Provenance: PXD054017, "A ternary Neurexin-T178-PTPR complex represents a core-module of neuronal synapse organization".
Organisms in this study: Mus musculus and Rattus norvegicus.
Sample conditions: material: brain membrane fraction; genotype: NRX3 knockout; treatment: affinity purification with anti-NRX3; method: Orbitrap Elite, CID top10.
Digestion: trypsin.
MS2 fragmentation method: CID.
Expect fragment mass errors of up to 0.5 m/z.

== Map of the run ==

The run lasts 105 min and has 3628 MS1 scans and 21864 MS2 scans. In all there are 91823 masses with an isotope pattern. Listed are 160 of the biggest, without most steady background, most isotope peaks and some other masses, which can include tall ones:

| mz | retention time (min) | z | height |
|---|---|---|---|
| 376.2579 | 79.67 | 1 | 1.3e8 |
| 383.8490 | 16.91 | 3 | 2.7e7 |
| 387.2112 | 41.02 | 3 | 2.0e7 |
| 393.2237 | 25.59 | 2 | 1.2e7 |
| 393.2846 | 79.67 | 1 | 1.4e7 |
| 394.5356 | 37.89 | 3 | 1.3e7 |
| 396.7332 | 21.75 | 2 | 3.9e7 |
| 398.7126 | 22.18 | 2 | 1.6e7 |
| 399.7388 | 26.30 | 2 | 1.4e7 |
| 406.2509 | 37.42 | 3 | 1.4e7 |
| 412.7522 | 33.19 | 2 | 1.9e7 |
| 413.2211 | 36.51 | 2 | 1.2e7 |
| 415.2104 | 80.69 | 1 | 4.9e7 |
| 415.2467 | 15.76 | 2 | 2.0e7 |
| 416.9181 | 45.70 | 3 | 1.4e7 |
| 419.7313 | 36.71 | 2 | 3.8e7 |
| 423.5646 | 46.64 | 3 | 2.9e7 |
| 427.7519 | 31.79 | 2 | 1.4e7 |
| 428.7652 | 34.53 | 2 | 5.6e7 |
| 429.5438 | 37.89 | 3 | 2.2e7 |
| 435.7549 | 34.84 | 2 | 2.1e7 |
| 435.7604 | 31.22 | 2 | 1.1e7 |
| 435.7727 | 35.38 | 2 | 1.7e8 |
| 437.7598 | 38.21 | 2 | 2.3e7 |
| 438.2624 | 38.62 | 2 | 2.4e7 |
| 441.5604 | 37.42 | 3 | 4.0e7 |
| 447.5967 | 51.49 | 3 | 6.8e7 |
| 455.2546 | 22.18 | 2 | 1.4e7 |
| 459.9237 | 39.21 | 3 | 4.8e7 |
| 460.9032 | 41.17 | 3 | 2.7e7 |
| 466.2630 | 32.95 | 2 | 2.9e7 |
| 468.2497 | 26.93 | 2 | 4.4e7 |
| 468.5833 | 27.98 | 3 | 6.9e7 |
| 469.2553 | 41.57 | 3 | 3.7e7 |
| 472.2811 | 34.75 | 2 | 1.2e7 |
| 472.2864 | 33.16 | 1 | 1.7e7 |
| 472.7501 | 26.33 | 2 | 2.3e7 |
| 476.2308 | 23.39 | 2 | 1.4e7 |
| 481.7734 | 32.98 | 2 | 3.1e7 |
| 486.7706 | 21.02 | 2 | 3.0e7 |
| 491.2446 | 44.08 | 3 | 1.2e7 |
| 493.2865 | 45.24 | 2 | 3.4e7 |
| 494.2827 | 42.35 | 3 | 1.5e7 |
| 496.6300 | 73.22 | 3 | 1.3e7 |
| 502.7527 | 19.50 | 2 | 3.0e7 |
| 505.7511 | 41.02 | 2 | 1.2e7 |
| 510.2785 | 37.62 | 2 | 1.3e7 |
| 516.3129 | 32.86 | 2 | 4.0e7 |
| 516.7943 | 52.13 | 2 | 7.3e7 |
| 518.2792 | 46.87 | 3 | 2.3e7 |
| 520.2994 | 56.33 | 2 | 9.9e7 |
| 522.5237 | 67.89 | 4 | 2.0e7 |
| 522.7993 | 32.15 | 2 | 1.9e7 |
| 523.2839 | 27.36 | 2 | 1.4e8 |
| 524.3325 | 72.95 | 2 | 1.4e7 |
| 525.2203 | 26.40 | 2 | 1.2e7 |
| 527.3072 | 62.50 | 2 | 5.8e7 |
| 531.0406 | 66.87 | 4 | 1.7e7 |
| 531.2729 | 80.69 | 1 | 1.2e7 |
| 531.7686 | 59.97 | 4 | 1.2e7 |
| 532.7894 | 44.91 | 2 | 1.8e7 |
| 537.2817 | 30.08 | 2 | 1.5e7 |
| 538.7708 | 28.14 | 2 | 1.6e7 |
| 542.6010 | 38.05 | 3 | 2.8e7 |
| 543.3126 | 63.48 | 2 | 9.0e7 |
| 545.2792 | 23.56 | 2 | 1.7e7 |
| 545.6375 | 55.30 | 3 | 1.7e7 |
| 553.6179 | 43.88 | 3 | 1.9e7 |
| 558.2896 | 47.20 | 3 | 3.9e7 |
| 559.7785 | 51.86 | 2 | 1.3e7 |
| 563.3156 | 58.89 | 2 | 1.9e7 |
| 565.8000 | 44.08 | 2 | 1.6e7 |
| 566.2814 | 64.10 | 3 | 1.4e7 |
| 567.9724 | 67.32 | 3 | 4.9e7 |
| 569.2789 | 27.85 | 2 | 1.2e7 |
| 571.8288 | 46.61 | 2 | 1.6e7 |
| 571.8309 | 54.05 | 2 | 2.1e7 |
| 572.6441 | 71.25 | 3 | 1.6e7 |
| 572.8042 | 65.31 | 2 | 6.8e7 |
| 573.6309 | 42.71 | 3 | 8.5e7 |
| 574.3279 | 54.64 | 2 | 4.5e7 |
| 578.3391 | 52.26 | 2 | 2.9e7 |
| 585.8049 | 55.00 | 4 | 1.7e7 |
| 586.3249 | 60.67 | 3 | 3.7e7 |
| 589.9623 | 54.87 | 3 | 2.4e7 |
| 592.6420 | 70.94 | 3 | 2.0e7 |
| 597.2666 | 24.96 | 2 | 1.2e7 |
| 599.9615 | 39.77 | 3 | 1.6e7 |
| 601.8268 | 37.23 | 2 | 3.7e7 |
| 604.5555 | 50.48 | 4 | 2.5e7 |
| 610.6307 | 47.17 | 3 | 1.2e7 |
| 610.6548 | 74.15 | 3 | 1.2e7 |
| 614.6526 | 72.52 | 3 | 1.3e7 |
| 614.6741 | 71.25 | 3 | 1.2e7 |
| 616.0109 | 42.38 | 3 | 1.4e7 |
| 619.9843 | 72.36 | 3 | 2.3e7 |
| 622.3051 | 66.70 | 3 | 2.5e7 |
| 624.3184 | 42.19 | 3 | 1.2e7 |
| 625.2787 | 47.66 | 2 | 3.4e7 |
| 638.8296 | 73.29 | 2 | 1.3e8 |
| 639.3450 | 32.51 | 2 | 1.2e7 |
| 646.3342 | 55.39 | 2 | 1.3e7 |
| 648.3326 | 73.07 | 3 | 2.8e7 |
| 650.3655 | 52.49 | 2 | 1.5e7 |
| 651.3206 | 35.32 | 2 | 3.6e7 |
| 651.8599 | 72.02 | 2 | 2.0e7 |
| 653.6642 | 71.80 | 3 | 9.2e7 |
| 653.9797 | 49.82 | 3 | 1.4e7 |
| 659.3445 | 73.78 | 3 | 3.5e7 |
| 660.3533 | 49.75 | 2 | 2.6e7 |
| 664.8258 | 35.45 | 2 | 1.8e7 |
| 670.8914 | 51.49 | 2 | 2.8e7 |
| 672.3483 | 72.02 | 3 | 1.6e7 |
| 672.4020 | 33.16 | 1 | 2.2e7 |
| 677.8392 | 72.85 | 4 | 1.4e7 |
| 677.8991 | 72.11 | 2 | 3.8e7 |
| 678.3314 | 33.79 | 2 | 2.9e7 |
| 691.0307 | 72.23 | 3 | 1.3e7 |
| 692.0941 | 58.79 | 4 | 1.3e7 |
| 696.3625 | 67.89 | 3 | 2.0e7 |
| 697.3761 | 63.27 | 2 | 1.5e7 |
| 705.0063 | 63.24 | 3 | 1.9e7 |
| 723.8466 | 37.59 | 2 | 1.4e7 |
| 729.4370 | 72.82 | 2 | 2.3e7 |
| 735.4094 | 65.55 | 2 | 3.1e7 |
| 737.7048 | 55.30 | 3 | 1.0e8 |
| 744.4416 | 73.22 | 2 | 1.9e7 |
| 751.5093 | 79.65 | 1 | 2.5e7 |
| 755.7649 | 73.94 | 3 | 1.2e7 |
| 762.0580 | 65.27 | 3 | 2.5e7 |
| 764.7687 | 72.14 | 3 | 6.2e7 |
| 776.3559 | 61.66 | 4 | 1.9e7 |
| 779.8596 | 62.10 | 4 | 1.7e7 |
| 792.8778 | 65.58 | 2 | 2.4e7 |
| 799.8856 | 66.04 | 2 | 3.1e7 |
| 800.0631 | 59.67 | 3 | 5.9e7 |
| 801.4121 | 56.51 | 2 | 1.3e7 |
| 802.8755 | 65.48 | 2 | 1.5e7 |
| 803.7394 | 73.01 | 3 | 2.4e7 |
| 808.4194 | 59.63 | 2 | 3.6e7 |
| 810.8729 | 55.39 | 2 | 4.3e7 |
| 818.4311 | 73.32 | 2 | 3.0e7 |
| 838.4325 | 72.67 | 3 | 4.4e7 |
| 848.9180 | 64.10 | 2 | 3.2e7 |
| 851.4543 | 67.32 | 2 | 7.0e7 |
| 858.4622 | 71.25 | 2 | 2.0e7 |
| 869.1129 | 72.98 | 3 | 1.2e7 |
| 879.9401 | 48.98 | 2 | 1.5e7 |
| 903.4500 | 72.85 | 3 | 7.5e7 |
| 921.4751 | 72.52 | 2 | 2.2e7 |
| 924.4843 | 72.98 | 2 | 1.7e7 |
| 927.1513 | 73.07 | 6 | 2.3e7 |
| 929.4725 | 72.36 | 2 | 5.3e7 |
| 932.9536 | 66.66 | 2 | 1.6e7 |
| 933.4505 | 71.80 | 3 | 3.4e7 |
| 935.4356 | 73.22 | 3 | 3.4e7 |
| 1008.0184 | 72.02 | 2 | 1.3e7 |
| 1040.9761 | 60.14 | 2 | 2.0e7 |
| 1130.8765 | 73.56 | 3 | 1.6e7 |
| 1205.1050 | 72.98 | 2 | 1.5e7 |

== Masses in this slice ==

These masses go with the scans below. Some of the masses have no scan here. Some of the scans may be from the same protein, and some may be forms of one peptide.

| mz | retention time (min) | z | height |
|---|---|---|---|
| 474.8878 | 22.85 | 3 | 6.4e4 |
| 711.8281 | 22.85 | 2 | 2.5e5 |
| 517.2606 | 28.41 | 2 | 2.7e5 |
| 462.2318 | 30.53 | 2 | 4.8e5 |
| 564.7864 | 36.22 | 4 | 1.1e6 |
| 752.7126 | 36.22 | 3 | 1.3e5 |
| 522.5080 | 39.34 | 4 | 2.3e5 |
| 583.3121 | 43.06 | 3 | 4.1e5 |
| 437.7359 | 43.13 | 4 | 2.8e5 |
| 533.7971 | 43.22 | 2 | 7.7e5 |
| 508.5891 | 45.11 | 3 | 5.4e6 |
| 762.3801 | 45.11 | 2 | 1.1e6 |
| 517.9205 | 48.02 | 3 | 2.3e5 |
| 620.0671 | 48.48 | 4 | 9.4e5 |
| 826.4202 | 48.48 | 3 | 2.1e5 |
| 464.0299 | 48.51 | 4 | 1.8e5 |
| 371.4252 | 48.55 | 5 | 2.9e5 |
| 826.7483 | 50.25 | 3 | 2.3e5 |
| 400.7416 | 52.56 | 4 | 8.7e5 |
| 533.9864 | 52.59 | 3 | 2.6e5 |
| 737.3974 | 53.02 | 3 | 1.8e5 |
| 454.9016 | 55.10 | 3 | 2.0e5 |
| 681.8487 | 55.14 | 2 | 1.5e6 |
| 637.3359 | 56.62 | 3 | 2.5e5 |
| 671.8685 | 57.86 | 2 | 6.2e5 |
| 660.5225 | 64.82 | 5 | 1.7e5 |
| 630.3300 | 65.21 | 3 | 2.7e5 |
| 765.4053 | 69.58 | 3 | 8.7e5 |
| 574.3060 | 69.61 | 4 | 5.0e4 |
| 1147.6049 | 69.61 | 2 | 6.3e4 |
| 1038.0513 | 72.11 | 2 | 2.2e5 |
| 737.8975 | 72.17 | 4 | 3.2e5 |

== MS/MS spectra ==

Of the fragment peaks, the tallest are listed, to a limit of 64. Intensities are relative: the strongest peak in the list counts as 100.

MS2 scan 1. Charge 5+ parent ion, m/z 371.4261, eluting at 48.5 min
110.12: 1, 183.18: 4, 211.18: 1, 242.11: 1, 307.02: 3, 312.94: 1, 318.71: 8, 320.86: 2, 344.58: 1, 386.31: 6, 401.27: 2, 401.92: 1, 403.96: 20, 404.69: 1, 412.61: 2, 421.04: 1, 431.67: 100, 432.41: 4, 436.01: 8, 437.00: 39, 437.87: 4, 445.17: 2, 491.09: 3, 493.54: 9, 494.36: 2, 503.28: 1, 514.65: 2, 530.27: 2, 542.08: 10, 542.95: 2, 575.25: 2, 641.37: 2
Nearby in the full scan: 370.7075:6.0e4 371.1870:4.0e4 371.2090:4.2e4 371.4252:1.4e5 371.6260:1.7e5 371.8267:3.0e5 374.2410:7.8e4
Assignment: LQAAHLHPIAIFIRPR (99%)
Assigned peaks: 437.00 = y7 2+, 493.54 = y8 2+, 542.08 = y9 2+, 445.17 = y11 3+, 514.65 = y13 3+, 386.31 = b7 2+

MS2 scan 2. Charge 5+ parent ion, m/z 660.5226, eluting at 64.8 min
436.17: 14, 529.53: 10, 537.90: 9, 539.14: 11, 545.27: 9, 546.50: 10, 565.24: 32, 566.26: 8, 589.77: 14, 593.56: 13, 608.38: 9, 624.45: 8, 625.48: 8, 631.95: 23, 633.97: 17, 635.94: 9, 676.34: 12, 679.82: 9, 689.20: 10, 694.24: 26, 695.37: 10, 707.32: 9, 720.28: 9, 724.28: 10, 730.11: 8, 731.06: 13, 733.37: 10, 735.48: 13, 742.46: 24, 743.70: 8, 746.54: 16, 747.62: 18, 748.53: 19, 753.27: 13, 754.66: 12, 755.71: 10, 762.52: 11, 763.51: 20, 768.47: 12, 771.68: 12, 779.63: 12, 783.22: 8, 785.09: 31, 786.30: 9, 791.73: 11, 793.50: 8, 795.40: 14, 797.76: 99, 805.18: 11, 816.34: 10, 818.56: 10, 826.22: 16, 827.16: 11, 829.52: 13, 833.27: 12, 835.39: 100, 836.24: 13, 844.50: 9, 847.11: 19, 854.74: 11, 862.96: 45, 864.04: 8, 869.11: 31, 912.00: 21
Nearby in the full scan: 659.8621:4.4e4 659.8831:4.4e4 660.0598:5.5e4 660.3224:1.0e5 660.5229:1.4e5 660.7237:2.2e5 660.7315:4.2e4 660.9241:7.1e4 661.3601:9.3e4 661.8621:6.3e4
Assignment: DLNHLLQQESGNRGAEHFTIELTEENFR isolated at M+1 (95%)
Assigned peaks: 436.17 = y3, 565.24 = y4, 694.24 = y5, 795.40 = y6, 797.76 = b21 3+, 835.39 = b22 3+, 566.26 = y4 isotope, 695.37 = y5 isotope

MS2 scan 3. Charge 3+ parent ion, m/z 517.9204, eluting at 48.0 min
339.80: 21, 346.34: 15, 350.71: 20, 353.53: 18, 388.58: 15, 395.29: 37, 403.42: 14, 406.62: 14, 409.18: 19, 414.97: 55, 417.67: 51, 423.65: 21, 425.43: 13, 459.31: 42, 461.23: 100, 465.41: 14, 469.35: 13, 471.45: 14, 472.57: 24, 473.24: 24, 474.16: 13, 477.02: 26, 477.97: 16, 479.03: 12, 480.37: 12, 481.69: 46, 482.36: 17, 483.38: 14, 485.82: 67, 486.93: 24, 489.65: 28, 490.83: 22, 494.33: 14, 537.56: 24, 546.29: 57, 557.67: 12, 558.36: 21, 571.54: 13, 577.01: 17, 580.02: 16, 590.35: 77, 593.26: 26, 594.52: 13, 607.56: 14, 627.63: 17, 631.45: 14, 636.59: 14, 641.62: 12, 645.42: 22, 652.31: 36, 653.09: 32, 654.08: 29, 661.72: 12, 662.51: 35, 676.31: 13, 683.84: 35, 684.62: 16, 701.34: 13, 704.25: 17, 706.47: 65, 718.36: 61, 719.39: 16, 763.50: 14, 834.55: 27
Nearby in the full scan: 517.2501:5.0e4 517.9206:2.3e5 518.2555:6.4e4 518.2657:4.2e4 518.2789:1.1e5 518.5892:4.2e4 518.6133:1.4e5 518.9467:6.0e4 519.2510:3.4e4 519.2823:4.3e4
Assignment: DLNHLLQQES[+27.9949]GNR (90%)
Assigned peaks: 346.34 = y3, 461.23 = y4, 590.35 = y5, 718.36 = y6, 662.51 = y11 2+, 706.47 = b6, 834.55 = b7, 417.67 = b7 2+, 481.69 = b8 2+, 546.29 = b9 2+, 480.37 = b4 or y8 2+, 719.39 = y6 isotope

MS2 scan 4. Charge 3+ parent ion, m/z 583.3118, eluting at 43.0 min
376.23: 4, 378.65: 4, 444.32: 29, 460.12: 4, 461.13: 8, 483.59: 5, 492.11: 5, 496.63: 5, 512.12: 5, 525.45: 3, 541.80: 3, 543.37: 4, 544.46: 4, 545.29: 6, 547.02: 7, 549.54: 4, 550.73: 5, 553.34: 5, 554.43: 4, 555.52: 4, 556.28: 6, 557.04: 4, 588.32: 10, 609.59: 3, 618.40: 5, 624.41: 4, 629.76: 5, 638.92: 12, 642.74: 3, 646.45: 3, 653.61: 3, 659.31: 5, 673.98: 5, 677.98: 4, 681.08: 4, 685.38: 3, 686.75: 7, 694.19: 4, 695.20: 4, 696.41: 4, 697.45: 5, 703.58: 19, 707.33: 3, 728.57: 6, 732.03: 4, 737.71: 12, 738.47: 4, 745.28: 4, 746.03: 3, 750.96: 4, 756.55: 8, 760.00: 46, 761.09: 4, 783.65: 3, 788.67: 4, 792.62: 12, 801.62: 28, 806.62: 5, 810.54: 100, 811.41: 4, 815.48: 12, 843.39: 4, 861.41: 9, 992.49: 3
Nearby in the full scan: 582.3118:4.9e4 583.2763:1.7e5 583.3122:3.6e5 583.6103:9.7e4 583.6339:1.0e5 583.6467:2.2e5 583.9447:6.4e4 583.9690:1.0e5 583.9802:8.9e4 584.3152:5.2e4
Assignment: KTLEEMELRIETQK (99%)
Assigned peaks: 376.23 = y3, 618.40 = y5, 638.92 = y10 2+, 703.58 = y11 2+, 760.00 = y12 2+, 810.54 = y13 2+, 861.41 = b7, 737.71 = b12 2+, 792.62 = b13-H2O 2+, 444.32 = y7 2+ or a4, 801.62 = b13 2+ or y13-H2O 2+

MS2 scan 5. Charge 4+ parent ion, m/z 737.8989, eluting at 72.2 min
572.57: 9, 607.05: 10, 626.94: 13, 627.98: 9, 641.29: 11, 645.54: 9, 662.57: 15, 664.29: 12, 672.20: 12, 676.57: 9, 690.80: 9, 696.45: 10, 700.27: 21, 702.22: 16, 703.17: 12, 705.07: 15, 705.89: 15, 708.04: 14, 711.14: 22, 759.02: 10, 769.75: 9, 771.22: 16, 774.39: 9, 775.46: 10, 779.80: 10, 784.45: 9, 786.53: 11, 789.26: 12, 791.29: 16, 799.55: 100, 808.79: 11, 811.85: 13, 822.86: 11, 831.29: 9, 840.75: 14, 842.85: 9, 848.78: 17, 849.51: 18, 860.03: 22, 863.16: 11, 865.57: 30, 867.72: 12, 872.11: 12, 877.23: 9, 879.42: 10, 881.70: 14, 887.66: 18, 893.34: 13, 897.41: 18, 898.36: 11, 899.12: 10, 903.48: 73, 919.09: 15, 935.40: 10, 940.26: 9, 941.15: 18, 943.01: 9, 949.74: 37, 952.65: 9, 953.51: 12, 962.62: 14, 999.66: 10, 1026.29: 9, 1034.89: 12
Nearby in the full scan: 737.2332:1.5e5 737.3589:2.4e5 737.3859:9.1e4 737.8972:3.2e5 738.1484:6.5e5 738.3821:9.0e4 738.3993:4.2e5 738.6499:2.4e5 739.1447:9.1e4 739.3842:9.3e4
Assignment: LQIGDKILAVNSVGLEDVMHEDAVAALK (90%)
Assigned peaks: 953.51 = y9, 799.55 = y15 2+, 949.74 = y18 2+, 865.57 = y25 3+, 903.48 = y26 3+, 952.65 = b9, 705.07 = b14 2+

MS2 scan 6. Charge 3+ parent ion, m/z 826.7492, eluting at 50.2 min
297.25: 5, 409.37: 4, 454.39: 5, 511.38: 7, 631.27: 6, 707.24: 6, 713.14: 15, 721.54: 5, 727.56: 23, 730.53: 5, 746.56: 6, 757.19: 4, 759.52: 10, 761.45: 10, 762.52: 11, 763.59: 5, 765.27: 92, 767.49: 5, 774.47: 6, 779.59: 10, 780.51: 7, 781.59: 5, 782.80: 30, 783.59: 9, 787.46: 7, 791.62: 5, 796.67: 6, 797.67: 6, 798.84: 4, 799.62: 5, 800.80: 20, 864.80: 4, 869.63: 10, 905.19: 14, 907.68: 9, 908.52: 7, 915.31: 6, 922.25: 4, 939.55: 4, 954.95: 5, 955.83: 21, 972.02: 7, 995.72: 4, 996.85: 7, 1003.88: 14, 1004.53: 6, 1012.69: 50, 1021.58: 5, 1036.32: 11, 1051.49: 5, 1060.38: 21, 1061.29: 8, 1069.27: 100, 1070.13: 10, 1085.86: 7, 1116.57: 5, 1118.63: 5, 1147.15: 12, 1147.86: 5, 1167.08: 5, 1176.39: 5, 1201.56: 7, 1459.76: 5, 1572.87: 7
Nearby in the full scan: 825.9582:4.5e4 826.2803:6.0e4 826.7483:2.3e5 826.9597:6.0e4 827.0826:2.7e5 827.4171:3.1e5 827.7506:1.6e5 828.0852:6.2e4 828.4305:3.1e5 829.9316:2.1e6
Assignment: ANGVLNTEDREEEIKQ[+0.9840]IEVYK (80%); else none of these (20%)
Assigned peaks: 409.37 = y3, 1021.58 = y8, 511.38 = y8 2+, 782.80 = y12 2+, 905.19 = y14 2+, 955.83 = y15 2+, 1012.69 = y16 2+, 1069.27 = y17 2+, 713.14 = y17 3+, 1118.63 = y18 2+, 1147.15 = y19 2+, 765.27 = y19 3+, 762.52 = y6-H2O, 1060.38 = y17-H2O 2+ or y17-NH3 2+, 763.59 = y6-H2O isotope

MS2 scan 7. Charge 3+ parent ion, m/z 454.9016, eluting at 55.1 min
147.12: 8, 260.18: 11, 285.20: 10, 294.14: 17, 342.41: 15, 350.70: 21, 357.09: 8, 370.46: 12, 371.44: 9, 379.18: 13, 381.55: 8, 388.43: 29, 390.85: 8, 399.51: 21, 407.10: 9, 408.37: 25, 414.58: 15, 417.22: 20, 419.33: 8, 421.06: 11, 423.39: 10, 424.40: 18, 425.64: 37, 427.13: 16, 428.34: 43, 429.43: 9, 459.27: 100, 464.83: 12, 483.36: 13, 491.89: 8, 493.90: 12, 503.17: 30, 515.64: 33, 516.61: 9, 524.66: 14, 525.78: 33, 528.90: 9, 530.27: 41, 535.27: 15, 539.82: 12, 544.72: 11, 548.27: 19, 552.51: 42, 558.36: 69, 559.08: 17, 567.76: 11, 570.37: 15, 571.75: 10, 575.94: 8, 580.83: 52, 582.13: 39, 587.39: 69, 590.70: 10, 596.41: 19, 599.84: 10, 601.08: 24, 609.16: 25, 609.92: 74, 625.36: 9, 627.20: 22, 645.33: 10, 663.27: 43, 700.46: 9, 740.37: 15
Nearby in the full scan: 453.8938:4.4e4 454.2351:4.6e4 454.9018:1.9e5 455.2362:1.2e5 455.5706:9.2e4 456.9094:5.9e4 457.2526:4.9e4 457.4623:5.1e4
Assignment: DSTMLDLQAQLK (99%)
Assigned peaks: 147.12 = y1, 260.18 = y2, 459.27 = y4, 587.39 = y5, 700.46 = y6, 350.70 = y6 2+, 408.37 = y7 2+, 464.83 = y8 2+, 580.83 = y10 2+, 548.27 = b5, 663.27 = b6, 552.51 = b10 2+, 570.37 = y5-NH3, 530.27 = y9 2+ or b5-H2O

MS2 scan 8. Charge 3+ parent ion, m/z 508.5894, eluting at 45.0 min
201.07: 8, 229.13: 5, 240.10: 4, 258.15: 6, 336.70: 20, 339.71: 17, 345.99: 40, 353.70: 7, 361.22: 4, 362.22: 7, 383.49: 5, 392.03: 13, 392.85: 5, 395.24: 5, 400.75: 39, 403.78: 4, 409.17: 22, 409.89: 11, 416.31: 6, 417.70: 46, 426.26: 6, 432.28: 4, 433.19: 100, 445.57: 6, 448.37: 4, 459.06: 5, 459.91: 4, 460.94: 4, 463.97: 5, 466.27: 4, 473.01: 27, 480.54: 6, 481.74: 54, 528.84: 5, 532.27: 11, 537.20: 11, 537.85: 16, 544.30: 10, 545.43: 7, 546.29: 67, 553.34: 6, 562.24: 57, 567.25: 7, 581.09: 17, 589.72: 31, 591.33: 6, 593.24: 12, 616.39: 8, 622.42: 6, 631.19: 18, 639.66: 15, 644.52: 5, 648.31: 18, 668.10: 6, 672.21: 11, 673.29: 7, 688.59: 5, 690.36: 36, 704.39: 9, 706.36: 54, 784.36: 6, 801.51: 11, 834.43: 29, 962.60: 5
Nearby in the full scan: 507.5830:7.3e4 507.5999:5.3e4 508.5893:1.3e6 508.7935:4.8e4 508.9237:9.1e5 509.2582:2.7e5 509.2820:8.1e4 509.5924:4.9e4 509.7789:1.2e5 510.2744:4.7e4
Compared with scan 3, this peptide measures about 27.99 Da lighter. The peaks in common include scan 3's b6, b7, b7 2+, b8 2+ and b9 2+. Moved by the same mass, divided by the ion's charge: scan 3's y4 to 433.19, y5 to 562.24, y6 to 690.36, y11 2+ to 648.31.
Assignment: DLNHLLQQESGNR (99%)
Assigned peaks: 433.19 = y4, 562.24 = y5, 690.36 = y6, 409.89 = y7 2+, 466.27 = y8 2+, 591.33 = y10 2+, 648.31 = y11 2+, 229.13 = b2, 593.24 = b5, 706.36 = b6, 353.70 = b6 2+, 834.43 = b7, 417.70 = b7 2+, 962.60 = b8, 481.74 = b8 2+, 546.29 = b9 2+, 589.72 = b10 2+, 544.30 = y5-H2O, 336.70 = y6-H2O 2+, 537.20 = b9-H2O 2+, 201.07 = a2, 345.99 = y6 2+ or y3

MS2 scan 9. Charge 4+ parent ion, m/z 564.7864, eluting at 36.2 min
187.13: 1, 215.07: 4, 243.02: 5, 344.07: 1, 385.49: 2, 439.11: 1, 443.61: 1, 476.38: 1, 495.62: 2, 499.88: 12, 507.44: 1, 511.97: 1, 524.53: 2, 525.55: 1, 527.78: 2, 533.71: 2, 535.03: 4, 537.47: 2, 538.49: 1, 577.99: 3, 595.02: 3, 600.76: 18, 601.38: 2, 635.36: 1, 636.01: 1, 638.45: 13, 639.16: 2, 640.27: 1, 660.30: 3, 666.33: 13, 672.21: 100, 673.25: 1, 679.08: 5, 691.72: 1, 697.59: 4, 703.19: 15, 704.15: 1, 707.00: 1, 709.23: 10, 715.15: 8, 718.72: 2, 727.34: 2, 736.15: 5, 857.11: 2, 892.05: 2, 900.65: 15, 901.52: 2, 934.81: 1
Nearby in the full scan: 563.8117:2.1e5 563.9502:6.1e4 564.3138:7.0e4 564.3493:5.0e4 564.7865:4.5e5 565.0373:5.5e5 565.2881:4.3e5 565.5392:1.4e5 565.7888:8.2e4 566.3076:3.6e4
Assignment: LETLSNQNSDC[+57.0215]KQHIEVLK (99%)
Assigned peaks: 577.99 = y9 2+, 679.08 = y11 2+, 736.15 = y12 2+, 533.71 = y13 3+, 900.65 = y15 2+, 600.76 = y15 3+, 638.45 = y16 3+, 672.21 = y17 3+, 715.15 = y18 3+, 709.23 = y18-H2O 3+, 215.07 = a2, 666.33 = b17 3+ or y17-H2O 3+

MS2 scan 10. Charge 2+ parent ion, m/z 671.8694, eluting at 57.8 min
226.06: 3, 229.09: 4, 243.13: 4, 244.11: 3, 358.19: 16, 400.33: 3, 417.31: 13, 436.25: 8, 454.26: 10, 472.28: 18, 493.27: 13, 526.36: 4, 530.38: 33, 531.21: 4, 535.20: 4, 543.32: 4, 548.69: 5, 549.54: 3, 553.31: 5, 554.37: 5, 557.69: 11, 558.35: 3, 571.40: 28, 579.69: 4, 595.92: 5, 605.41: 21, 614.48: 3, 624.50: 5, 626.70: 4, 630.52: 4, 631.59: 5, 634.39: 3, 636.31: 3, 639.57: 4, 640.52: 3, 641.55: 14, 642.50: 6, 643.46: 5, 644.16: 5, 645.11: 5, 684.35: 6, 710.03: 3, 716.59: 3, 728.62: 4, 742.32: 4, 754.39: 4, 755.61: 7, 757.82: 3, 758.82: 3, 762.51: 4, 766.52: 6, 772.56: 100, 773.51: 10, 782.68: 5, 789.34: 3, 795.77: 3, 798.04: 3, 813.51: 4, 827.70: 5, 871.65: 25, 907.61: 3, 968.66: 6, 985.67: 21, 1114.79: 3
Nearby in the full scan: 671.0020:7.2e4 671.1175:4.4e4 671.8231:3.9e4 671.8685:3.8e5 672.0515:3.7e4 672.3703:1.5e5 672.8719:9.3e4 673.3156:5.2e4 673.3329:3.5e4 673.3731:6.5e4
Assignment: [+27.9949]-SLENVLEINKR (75%); else S[+27.9949]LENVLEINKR (15%)
Localization is not certain.
Assigned peaks (best match): 417.31 = y3, 530.38 = y4, 772.56 = y6, 871.65 = y7, 985.67 = y8, 493.27 = y8 2+, 1114.79 = y9, 557.69 = y9 2+, 229.09 = b2, 358.19 = b3, 472.28 = b4, 571.40 = b5, 684.35 = b6, 813.51 = b7, 400.33 = y3-NH3, 968.66 = y8-NH3, 605.41 = y10-H2O 2+, 454.26 = b4-H2O, 553.31 = b5-H2O, 554.37 = b5-NH3, 543.32 = a5, 531.21 = y4 isotope, 773.51 = y6 isotope

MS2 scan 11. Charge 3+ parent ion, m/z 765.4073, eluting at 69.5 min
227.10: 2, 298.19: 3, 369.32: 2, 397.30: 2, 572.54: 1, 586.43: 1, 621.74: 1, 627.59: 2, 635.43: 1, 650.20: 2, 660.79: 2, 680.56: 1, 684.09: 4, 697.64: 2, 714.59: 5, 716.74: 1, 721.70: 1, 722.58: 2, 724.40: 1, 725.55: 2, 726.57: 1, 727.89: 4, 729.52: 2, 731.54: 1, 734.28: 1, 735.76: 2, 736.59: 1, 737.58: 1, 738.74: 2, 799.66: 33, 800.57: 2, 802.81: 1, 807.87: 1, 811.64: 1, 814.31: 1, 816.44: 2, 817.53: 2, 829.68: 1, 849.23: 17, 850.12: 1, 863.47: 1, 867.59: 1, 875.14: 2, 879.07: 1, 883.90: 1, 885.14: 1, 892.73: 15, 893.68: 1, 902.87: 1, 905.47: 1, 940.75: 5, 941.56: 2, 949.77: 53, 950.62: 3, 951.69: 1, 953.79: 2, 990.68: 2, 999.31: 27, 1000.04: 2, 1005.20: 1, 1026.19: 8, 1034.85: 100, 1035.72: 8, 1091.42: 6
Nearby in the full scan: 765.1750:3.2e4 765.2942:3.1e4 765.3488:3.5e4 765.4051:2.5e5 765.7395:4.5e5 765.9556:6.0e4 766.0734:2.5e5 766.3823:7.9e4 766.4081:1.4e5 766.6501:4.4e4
Relative to scan 5, this peptide measures about 654.37 Da lighter. Shared peaks include that scan's y15 2+ and y18 2+. Moved by the same mass: scan 5's b9 to 298.19 (b3 here).
Assignment: ILAVNSVGLEDVMHEDAVAALK (99%)
Assigned peaks: 816.44 = y8, 650.20 = y12 2+, 714.59 = y13 2+, 799.66 = y15 2+, 849.23 = y16 2+, 892.73 = y17 2+, 949.77 = y18 2+, 999.31 = y19 2+, 1034.85 = y20 2+, 1091.42 = y21 2+, 727.89 = y21 3+, 227.10 = b2, 298.19 = b3

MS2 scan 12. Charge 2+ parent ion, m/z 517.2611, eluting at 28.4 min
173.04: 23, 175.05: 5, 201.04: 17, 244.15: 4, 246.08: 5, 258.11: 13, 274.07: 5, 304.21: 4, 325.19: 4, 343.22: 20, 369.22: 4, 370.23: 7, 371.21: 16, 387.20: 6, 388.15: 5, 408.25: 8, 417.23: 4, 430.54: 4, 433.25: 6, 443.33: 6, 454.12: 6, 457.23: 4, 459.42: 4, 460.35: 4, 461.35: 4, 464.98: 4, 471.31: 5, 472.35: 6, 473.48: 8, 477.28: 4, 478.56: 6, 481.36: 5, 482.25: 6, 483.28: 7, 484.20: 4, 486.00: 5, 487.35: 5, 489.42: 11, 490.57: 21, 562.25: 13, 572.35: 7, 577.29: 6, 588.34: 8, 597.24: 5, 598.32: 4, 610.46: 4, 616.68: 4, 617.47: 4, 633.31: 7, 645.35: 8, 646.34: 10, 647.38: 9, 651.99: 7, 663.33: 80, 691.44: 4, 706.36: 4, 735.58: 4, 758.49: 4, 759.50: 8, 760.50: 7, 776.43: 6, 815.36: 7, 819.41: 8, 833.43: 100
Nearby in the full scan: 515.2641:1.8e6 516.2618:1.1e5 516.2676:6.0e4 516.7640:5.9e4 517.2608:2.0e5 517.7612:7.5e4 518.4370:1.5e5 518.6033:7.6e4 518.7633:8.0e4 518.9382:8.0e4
Assignment: no confident match

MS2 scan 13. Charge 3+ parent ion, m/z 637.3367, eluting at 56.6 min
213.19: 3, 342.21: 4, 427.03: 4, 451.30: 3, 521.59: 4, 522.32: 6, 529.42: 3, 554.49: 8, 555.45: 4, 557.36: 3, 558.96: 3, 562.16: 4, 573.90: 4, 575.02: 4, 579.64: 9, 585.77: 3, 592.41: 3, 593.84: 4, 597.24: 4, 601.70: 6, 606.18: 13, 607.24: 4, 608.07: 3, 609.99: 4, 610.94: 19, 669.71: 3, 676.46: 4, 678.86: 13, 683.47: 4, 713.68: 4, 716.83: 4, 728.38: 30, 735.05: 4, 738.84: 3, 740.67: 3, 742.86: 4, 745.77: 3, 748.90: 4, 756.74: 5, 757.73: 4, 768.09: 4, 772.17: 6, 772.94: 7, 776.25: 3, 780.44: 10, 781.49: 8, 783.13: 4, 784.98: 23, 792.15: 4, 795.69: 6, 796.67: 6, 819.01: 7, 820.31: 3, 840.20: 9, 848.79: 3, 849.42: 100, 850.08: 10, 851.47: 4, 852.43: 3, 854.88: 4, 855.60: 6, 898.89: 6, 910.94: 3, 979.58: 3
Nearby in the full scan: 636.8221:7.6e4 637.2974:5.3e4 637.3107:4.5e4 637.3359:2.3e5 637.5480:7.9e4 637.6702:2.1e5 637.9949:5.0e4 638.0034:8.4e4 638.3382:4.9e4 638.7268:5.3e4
Assignment: IVEIVDAITTTAQS[+27.9949]HQR (75%); else none of these (25%)
Assigned peaks: 683.47 = y5, 855.60 = y7, 529.42 = y9 2+, 728.38 = y13 2+, 784.98 = y14 2+, 849.42 = y15 2+, 213.19 = b2, 554.49 = b5, 740.67 = b7, 678.86 = b13 2+ or y12 2+

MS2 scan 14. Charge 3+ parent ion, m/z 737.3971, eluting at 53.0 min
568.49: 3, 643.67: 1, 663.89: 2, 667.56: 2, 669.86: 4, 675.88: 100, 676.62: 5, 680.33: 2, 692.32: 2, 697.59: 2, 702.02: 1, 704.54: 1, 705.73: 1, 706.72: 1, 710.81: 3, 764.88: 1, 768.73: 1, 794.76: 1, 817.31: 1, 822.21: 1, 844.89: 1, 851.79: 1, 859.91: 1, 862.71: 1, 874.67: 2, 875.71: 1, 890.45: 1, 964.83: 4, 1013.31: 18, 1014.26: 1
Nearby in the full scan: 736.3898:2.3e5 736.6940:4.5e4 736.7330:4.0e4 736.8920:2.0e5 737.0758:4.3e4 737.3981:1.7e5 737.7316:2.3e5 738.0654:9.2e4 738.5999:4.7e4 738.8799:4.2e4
Assignment: GQPPELAALPTPESTPVLHQK (85%); else none of these (15%)
Assigned peaks: 568.49 = y10 2+, 964.83 = y18 2+, 1013.31 = y19 2+, 675.88 = y19 3+

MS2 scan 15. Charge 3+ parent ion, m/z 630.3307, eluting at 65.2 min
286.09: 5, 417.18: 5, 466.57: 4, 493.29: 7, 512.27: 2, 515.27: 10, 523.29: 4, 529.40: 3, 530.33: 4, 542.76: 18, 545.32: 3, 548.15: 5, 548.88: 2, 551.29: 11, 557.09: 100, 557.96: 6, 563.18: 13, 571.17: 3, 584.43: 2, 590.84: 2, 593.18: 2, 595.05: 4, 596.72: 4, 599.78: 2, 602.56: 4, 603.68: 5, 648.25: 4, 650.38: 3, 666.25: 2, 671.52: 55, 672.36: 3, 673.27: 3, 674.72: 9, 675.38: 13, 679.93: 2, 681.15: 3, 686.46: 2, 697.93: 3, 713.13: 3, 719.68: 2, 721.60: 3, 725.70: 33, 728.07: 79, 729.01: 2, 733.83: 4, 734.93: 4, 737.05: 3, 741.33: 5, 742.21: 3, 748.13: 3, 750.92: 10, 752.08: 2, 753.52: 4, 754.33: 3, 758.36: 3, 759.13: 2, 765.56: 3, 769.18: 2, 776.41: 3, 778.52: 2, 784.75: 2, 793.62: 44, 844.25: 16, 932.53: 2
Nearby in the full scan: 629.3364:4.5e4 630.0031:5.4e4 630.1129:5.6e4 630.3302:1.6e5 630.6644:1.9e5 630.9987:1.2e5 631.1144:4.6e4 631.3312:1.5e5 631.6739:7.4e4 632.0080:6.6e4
Against scan 7, the neutral mass is about 526.29 Da heavier. Shared peaks include that scan's b5. Moved by the same mass, divided by the ion's charge: that scan's y7 2+ to 671.52 (y11 2+ here), y8 2+ to 728.07 (y12 2+ here), y10 2+ to 844.25 (y14 2+ here).
Assignment: DSTMLDLQAQLKELQR (99%)
Assigned peaks: 545.32 = y4, 671.52 = y11 2+, 728.07 = y12 2+, 793.62 = y13 2+, 844.25 = y14 2+, 563.18 = y14 3+, 548.15 = b5, 776.41 = b7, 557.09 = y9 2+ or y14-H2O 3+

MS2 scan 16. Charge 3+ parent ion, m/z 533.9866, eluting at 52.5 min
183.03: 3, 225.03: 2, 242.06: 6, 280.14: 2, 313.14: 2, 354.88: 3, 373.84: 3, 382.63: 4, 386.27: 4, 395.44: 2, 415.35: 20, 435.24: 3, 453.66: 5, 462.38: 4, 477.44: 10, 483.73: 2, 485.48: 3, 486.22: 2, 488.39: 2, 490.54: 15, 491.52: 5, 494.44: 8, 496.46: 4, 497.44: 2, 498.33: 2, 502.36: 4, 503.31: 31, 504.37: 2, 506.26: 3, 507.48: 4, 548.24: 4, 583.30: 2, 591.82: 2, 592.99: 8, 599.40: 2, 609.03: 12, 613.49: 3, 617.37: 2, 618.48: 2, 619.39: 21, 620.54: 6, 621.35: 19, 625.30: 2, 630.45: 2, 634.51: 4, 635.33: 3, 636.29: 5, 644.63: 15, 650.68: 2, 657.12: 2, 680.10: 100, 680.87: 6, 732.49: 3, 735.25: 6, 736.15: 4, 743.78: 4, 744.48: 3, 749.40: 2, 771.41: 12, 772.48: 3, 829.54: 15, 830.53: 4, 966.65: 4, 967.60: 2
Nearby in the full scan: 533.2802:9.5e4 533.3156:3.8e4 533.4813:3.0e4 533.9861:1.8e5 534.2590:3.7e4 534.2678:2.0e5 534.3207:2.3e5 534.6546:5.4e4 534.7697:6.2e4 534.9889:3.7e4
Assignment: LQAAHLHPIAIFIR (99%)
Assigned peaks: 435.24 = y3, 619.39 = y5, 732.49 = y6, 829.54 = y7, 415.35 = y7 2+, 966.65 = y8, 483.73 = y8 2+, 609.03 = y10 2+, 644.63 = y11 2+, 680.10 = y12 2+, 242.06 = b2, 313.14 = b3, 634.51 = b6, 771.41 = b7, 386.27 = b7 2+, 503.31 = b5-H2O, 504.37 = b5-H2O isotope, 620.54 = y5 isotope, 772.48 = b7 isotope, 830.53 = y7 isotope, 967.60 = y8 isotope

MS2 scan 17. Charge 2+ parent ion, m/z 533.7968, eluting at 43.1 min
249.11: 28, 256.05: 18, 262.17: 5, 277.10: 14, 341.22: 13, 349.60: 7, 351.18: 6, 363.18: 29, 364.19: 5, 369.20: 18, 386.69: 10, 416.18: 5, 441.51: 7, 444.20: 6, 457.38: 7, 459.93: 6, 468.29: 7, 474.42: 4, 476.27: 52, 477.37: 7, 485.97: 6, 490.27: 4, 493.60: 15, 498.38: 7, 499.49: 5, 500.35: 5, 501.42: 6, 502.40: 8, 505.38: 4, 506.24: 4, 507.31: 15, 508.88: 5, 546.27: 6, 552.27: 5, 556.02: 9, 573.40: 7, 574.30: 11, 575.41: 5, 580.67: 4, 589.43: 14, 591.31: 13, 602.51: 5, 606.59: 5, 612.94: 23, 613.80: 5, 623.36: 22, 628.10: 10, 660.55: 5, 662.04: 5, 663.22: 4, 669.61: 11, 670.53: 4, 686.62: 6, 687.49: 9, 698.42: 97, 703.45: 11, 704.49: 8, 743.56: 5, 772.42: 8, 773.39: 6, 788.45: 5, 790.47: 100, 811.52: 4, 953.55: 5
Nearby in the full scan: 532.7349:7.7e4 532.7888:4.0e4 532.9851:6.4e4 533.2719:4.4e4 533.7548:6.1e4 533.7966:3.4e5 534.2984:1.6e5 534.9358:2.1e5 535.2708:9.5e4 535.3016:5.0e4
Assignment: LYSNLLTSR (99%)
Assigned peaks: 262.17 = y2, 363.18 = y3, 476.27 = y4, 589.43 = y5, 703.45 = y6, 790.47 = y7, 953.55 = y8, 277.10 = b2, 591.31 = b5, 772.42 = y7-H2O, 386.69 = y7-H2O 2+, 573.40 = b5-H2O, 574.30 = b5-NH3, 788.45 = b7-NH3, 249.11 = a2, 575.41 = b5-NH3 isotope

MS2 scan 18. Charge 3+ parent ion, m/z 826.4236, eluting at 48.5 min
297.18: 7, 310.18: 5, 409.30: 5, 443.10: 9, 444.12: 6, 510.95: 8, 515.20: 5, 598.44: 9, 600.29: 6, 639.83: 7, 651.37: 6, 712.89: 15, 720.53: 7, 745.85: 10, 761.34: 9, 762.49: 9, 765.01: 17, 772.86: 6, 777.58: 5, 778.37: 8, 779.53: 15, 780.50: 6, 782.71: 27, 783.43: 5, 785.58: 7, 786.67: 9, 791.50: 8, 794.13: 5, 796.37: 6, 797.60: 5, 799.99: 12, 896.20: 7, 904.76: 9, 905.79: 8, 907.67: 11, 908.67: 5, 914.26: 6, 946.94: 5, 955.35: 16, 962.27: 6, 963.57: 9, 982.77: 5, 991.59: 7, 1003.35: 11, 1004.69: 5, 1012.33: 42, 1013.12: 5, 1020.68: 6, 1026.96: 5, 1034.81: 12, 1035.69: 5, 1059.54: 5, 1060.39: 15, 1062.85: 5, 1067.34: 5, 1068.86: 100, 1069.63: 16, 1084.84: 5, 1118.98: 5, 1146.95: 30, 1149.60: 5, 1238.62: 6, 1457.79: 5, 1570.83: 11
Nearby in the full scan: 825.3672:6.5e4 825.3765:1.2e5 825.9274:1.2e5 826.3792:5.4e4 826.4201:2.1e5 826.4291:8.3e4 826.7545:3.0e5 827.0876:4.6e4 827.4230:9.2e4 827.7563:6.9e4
Assignment: ANGVLNTEDREEEIKQIEVYK (99%)
Assigned peaks: 310.18 = y2, 409.30 = y3, 651.37 = y5, 779.53 = y6, 907.67 = y7, 1020.68 = y8, 510.95 = y8 2+, 1149.60 = y9, 639.83 = y10 2+, 782.71 = y12 2+, 904.76 = y14 2+, 955.35 = y15 2+, 1012.33 = y16 2+, 1068.86 = y17 2+, 712.89 = y17 3+, 745.85 = y18 3+, 1146.95 = y19 2+, 765.01 = y19 3+, 600.29 = b11 2+, 1457.79 = b13, 1570.83 = b14, 1084.84 = b19 2+, 1003.35 = y16-H2O 2+, 720.53 = b13-H2O 2+, 780.50 = y6 isotope, 908.67 = y7 isotope

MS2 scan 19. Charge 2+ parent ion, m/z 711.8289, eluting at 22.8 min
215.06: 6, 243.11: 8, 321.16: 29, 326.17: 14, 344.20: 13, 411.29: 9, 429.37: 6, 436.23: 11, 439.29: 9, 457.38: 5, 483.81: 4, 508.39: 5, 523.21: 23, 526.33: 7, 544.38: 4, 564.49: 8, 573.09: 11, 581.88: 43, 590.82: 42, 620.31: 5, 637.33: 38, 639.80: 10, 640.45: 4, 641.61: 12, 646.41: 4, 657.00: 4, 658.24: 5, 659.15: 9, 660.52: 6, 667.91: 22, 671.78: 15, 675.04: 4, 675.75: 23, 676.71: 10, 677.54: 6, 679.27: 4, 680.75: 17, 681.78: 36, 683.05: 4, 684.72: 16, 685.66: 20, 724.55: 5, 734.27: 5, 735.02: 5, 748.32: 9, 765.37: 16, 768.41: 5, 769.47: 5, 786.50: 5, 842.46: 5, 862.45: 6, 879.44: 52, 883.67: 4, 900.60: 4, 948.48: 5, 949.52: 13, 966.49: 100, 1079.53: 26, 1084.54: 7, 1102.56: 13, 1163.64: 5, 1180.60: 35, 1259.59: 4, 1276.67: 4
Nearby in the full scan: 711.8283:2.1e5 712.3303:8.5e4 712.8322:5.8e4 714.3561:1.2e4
Assignment: LETLSNQNSDC[+71.0371]K (90%)
Assigned peaks: 321.16 = y2, 436.23 = y3, 523.21 = y4, 637.33 = y5, 765.37 = y6, 879.44 = y7, 966.49 = y8, 483.81 = y8 2+, 1079.53 = y9, 1180.60 = y10, 590.82 = y10 2+, 243.11 = b2, 344.20 = b3, 457.38 = b4, 544.38 = b5, 786.50 = b7, 900.60 = b8, 1102.56 = b10, 1276.67 = b11, 620.31 = y5-NH3, 748.32 = y6-NH3, 862.45 = y7-NH3, 948.48 = y8-H2O, 1163.64 = y10-NH3, 581.88 = y10-H2O 2+, 326.17 = b3-H2O, 439.29 = b4-H2O, 526.33 = b5-H2O, 640.45 = b6-H2O, 768.41 = b7-H2O, 769.47 = b7-NH3, 1084.54 = b10-H2O, 1259.59 = b11-NH3, 429.37 = a4

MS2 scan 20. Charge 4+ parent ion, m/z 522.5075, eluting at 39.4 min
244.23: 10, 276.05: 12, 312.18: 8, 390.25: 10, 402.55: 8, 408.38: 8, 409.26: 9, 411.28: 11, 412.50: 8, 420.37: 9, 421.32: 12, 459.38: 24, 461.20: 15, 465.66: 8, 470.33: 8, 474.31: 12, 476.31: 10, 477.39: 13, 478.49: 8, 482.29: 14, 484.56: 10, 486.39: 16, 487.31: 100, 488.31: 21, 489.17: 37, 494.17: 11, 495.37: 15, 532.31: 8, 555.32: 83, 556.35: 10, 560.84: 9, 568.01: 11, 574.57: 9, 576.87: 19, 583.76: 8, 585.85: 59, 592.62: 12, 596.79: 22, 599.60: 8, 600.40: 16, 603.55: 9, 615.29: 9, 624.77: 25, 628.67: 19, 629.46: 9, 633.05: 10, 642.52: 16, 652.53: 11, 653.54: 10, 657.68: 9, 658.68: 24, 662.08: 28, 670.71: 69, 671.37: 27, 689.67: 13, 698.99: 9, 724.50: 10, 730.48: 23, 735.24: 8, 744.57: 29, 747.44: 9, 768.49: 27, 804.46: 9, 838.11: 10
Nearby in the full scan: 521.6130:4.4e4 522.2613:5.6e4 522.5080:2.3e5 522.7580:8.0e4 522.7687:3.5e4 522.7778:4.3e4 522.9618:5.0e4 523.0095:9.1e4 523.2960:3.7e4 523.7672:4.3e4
Assignment: [+27.9949]-RVHSDSETDDIGFIPSKR (70%); else RVHS[+27.9949]DSETDDIGFIPSKR (10%); else none of these (20%)
Localization is not certain.
Assigned peaks (best match): 390.25 = y3, 487.31 = y4, 600.40 = y5, 747.44 = y6, 804.46 = y7, 574.57 = y10 2+, 624.77 = y11 2+, 689.67 = y12 2+, 489.17 = y13 3+, 421.32 = b3, 420.37 = b7 2+, 585.85 = b10 2+, 642.52 = b11 2+, 670.71 = b12 2+, 744.57 = b13 2+, 488.31 = y4 isotope

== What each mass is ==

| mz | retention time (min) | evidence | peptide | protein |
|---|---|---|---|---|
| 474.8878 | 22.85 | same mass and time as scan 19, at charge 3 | LETLSNQNSDC[+71.0371]K | Erc2 |
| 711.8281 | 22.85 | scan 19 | LETLSNQNSDC[+71.0371]K | Erc2 |
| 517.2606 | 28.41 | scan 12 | not assigned | - |
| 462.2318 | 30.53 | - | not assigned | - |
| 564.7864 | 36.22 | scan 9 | LETLSNQNSDC[+57.0215]KQHIEVLK | Erc2 |
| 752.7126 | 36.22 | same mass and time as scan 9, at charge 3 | LETLSNQNSDC[+57.0215]KQHIEVLK | Erc2 |
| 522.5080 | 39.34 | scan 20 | [+27.9949]-RVHSDSETDDIGFIPSKR (uncertain) | Dlg4, if the peptide is right |
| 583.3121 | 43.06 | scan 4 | KTLEEMELRIETQK | Erc2 (or a close relative) |
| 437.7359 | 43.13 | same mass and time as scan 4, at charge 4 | KTLEEMELRIETQK | Erc2 (or a close relative) |
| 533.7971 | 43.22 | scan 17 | LYSNLLTSR | Sema6d |
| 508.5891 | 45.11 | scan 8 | DLNHLLQQESGNR | Erc2 |
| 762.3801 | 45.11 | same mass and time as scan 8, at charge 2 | DLNHLLQQESGNR | Erc2 |
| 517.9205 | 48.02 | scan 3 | DLNHLLQQES[+27.9949]GNR | Erc2 |
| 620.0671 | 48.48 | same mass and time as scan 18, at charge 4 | ANGVLNTEDREEEIKQIEVYK | Erc2 |
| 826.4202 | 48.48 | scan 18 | ANGVLNTEDREEEIKQIEVYK | Erc2 |
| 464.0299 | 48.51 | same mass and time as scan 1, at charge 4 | LQAAHLHPIAIFIRPR | Dlg4 |
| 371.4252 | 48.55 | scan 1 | LQAAHLHPIAIFIRPR | Dlg4 |
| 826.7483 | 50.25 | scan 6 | ANGVLNTEDREEEIKQ[+0.9840]IEVYK (uncertain) | Erc2, if the peptide is right |
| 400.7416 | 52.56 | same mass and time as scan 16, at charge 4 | LQAAHLHPIAIFIR | Dlg4 |
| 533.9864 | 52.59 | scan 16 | LQAAHLHPIAIFIR | Dlg4 |
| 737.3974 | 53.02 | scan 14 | GQPPELAALPTPESTPVLHQK | Sema6d |
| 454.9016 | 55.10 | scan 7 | DSTMLDLQAQLK | Erc2 |
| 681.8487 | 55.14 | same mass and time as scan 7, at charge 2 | DSTMLDLQAQLK | Erc2 |
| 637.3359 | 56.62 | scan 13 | IVEIVDAITTTAQS[+27.9949]HQR (uncertain) | Pfkm, if the peptide is right |
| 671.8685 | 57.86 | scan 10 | [+27.9949]-SLENVLEINKR (site uncertain) | Dlg4 |
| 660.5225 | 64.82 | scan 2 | DLNHLLQQESGNRGAEHFTIELTEENFR isolated at M+1 | Erc2 |
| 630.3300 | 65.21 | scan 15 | DSTMLDLQAQLKELQR | Erc2 |
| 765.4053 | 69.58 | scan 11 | ILAVNSVGLEDVMHEDAVAALK | Dlg4 |
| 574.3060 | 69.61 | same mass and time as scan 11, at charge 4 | ILAVNSVGLEDVMHEDAVAALK | Dlg4 |
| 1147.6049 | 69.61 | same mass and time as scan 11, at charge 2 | ILAVNSVGLEDVMHEDAVAALK | Dlg4 |
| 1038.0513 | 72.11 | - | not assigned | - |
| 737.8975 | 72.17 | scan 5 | LQIGDKILAVNSVGLEDVMHEDAVAALK | Dlg4 |

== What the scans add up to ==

- Scans 1, 5, 10, 11 and 16: 5 peptides of Disks large homolog 4 (Dlg4, Q62108, Mus musculus). These scans cover residues 206-233 and 638-664 of its 724 residues. Scan 20 may belong here too.
- Scans 2, 3, 4, 7, 8, 9, 15, 18 and 19: 8 peptides of ERC protein 2 (Erc2, Q6PH08, Mus musculus). These scans cover residues 144-159, 237-264, 282-295, 406-426 and 457-475 of its 957 residues. 1 of the peptides could also come from a close relative. Scan 6 may belong here too.
- Scans 14 and 17: 2 peptides of Semaphorin-6D (Sema6d, Q76KF0, Mus musculus). These scans cover residues 737-745 and 763-783 of its 1073 residues.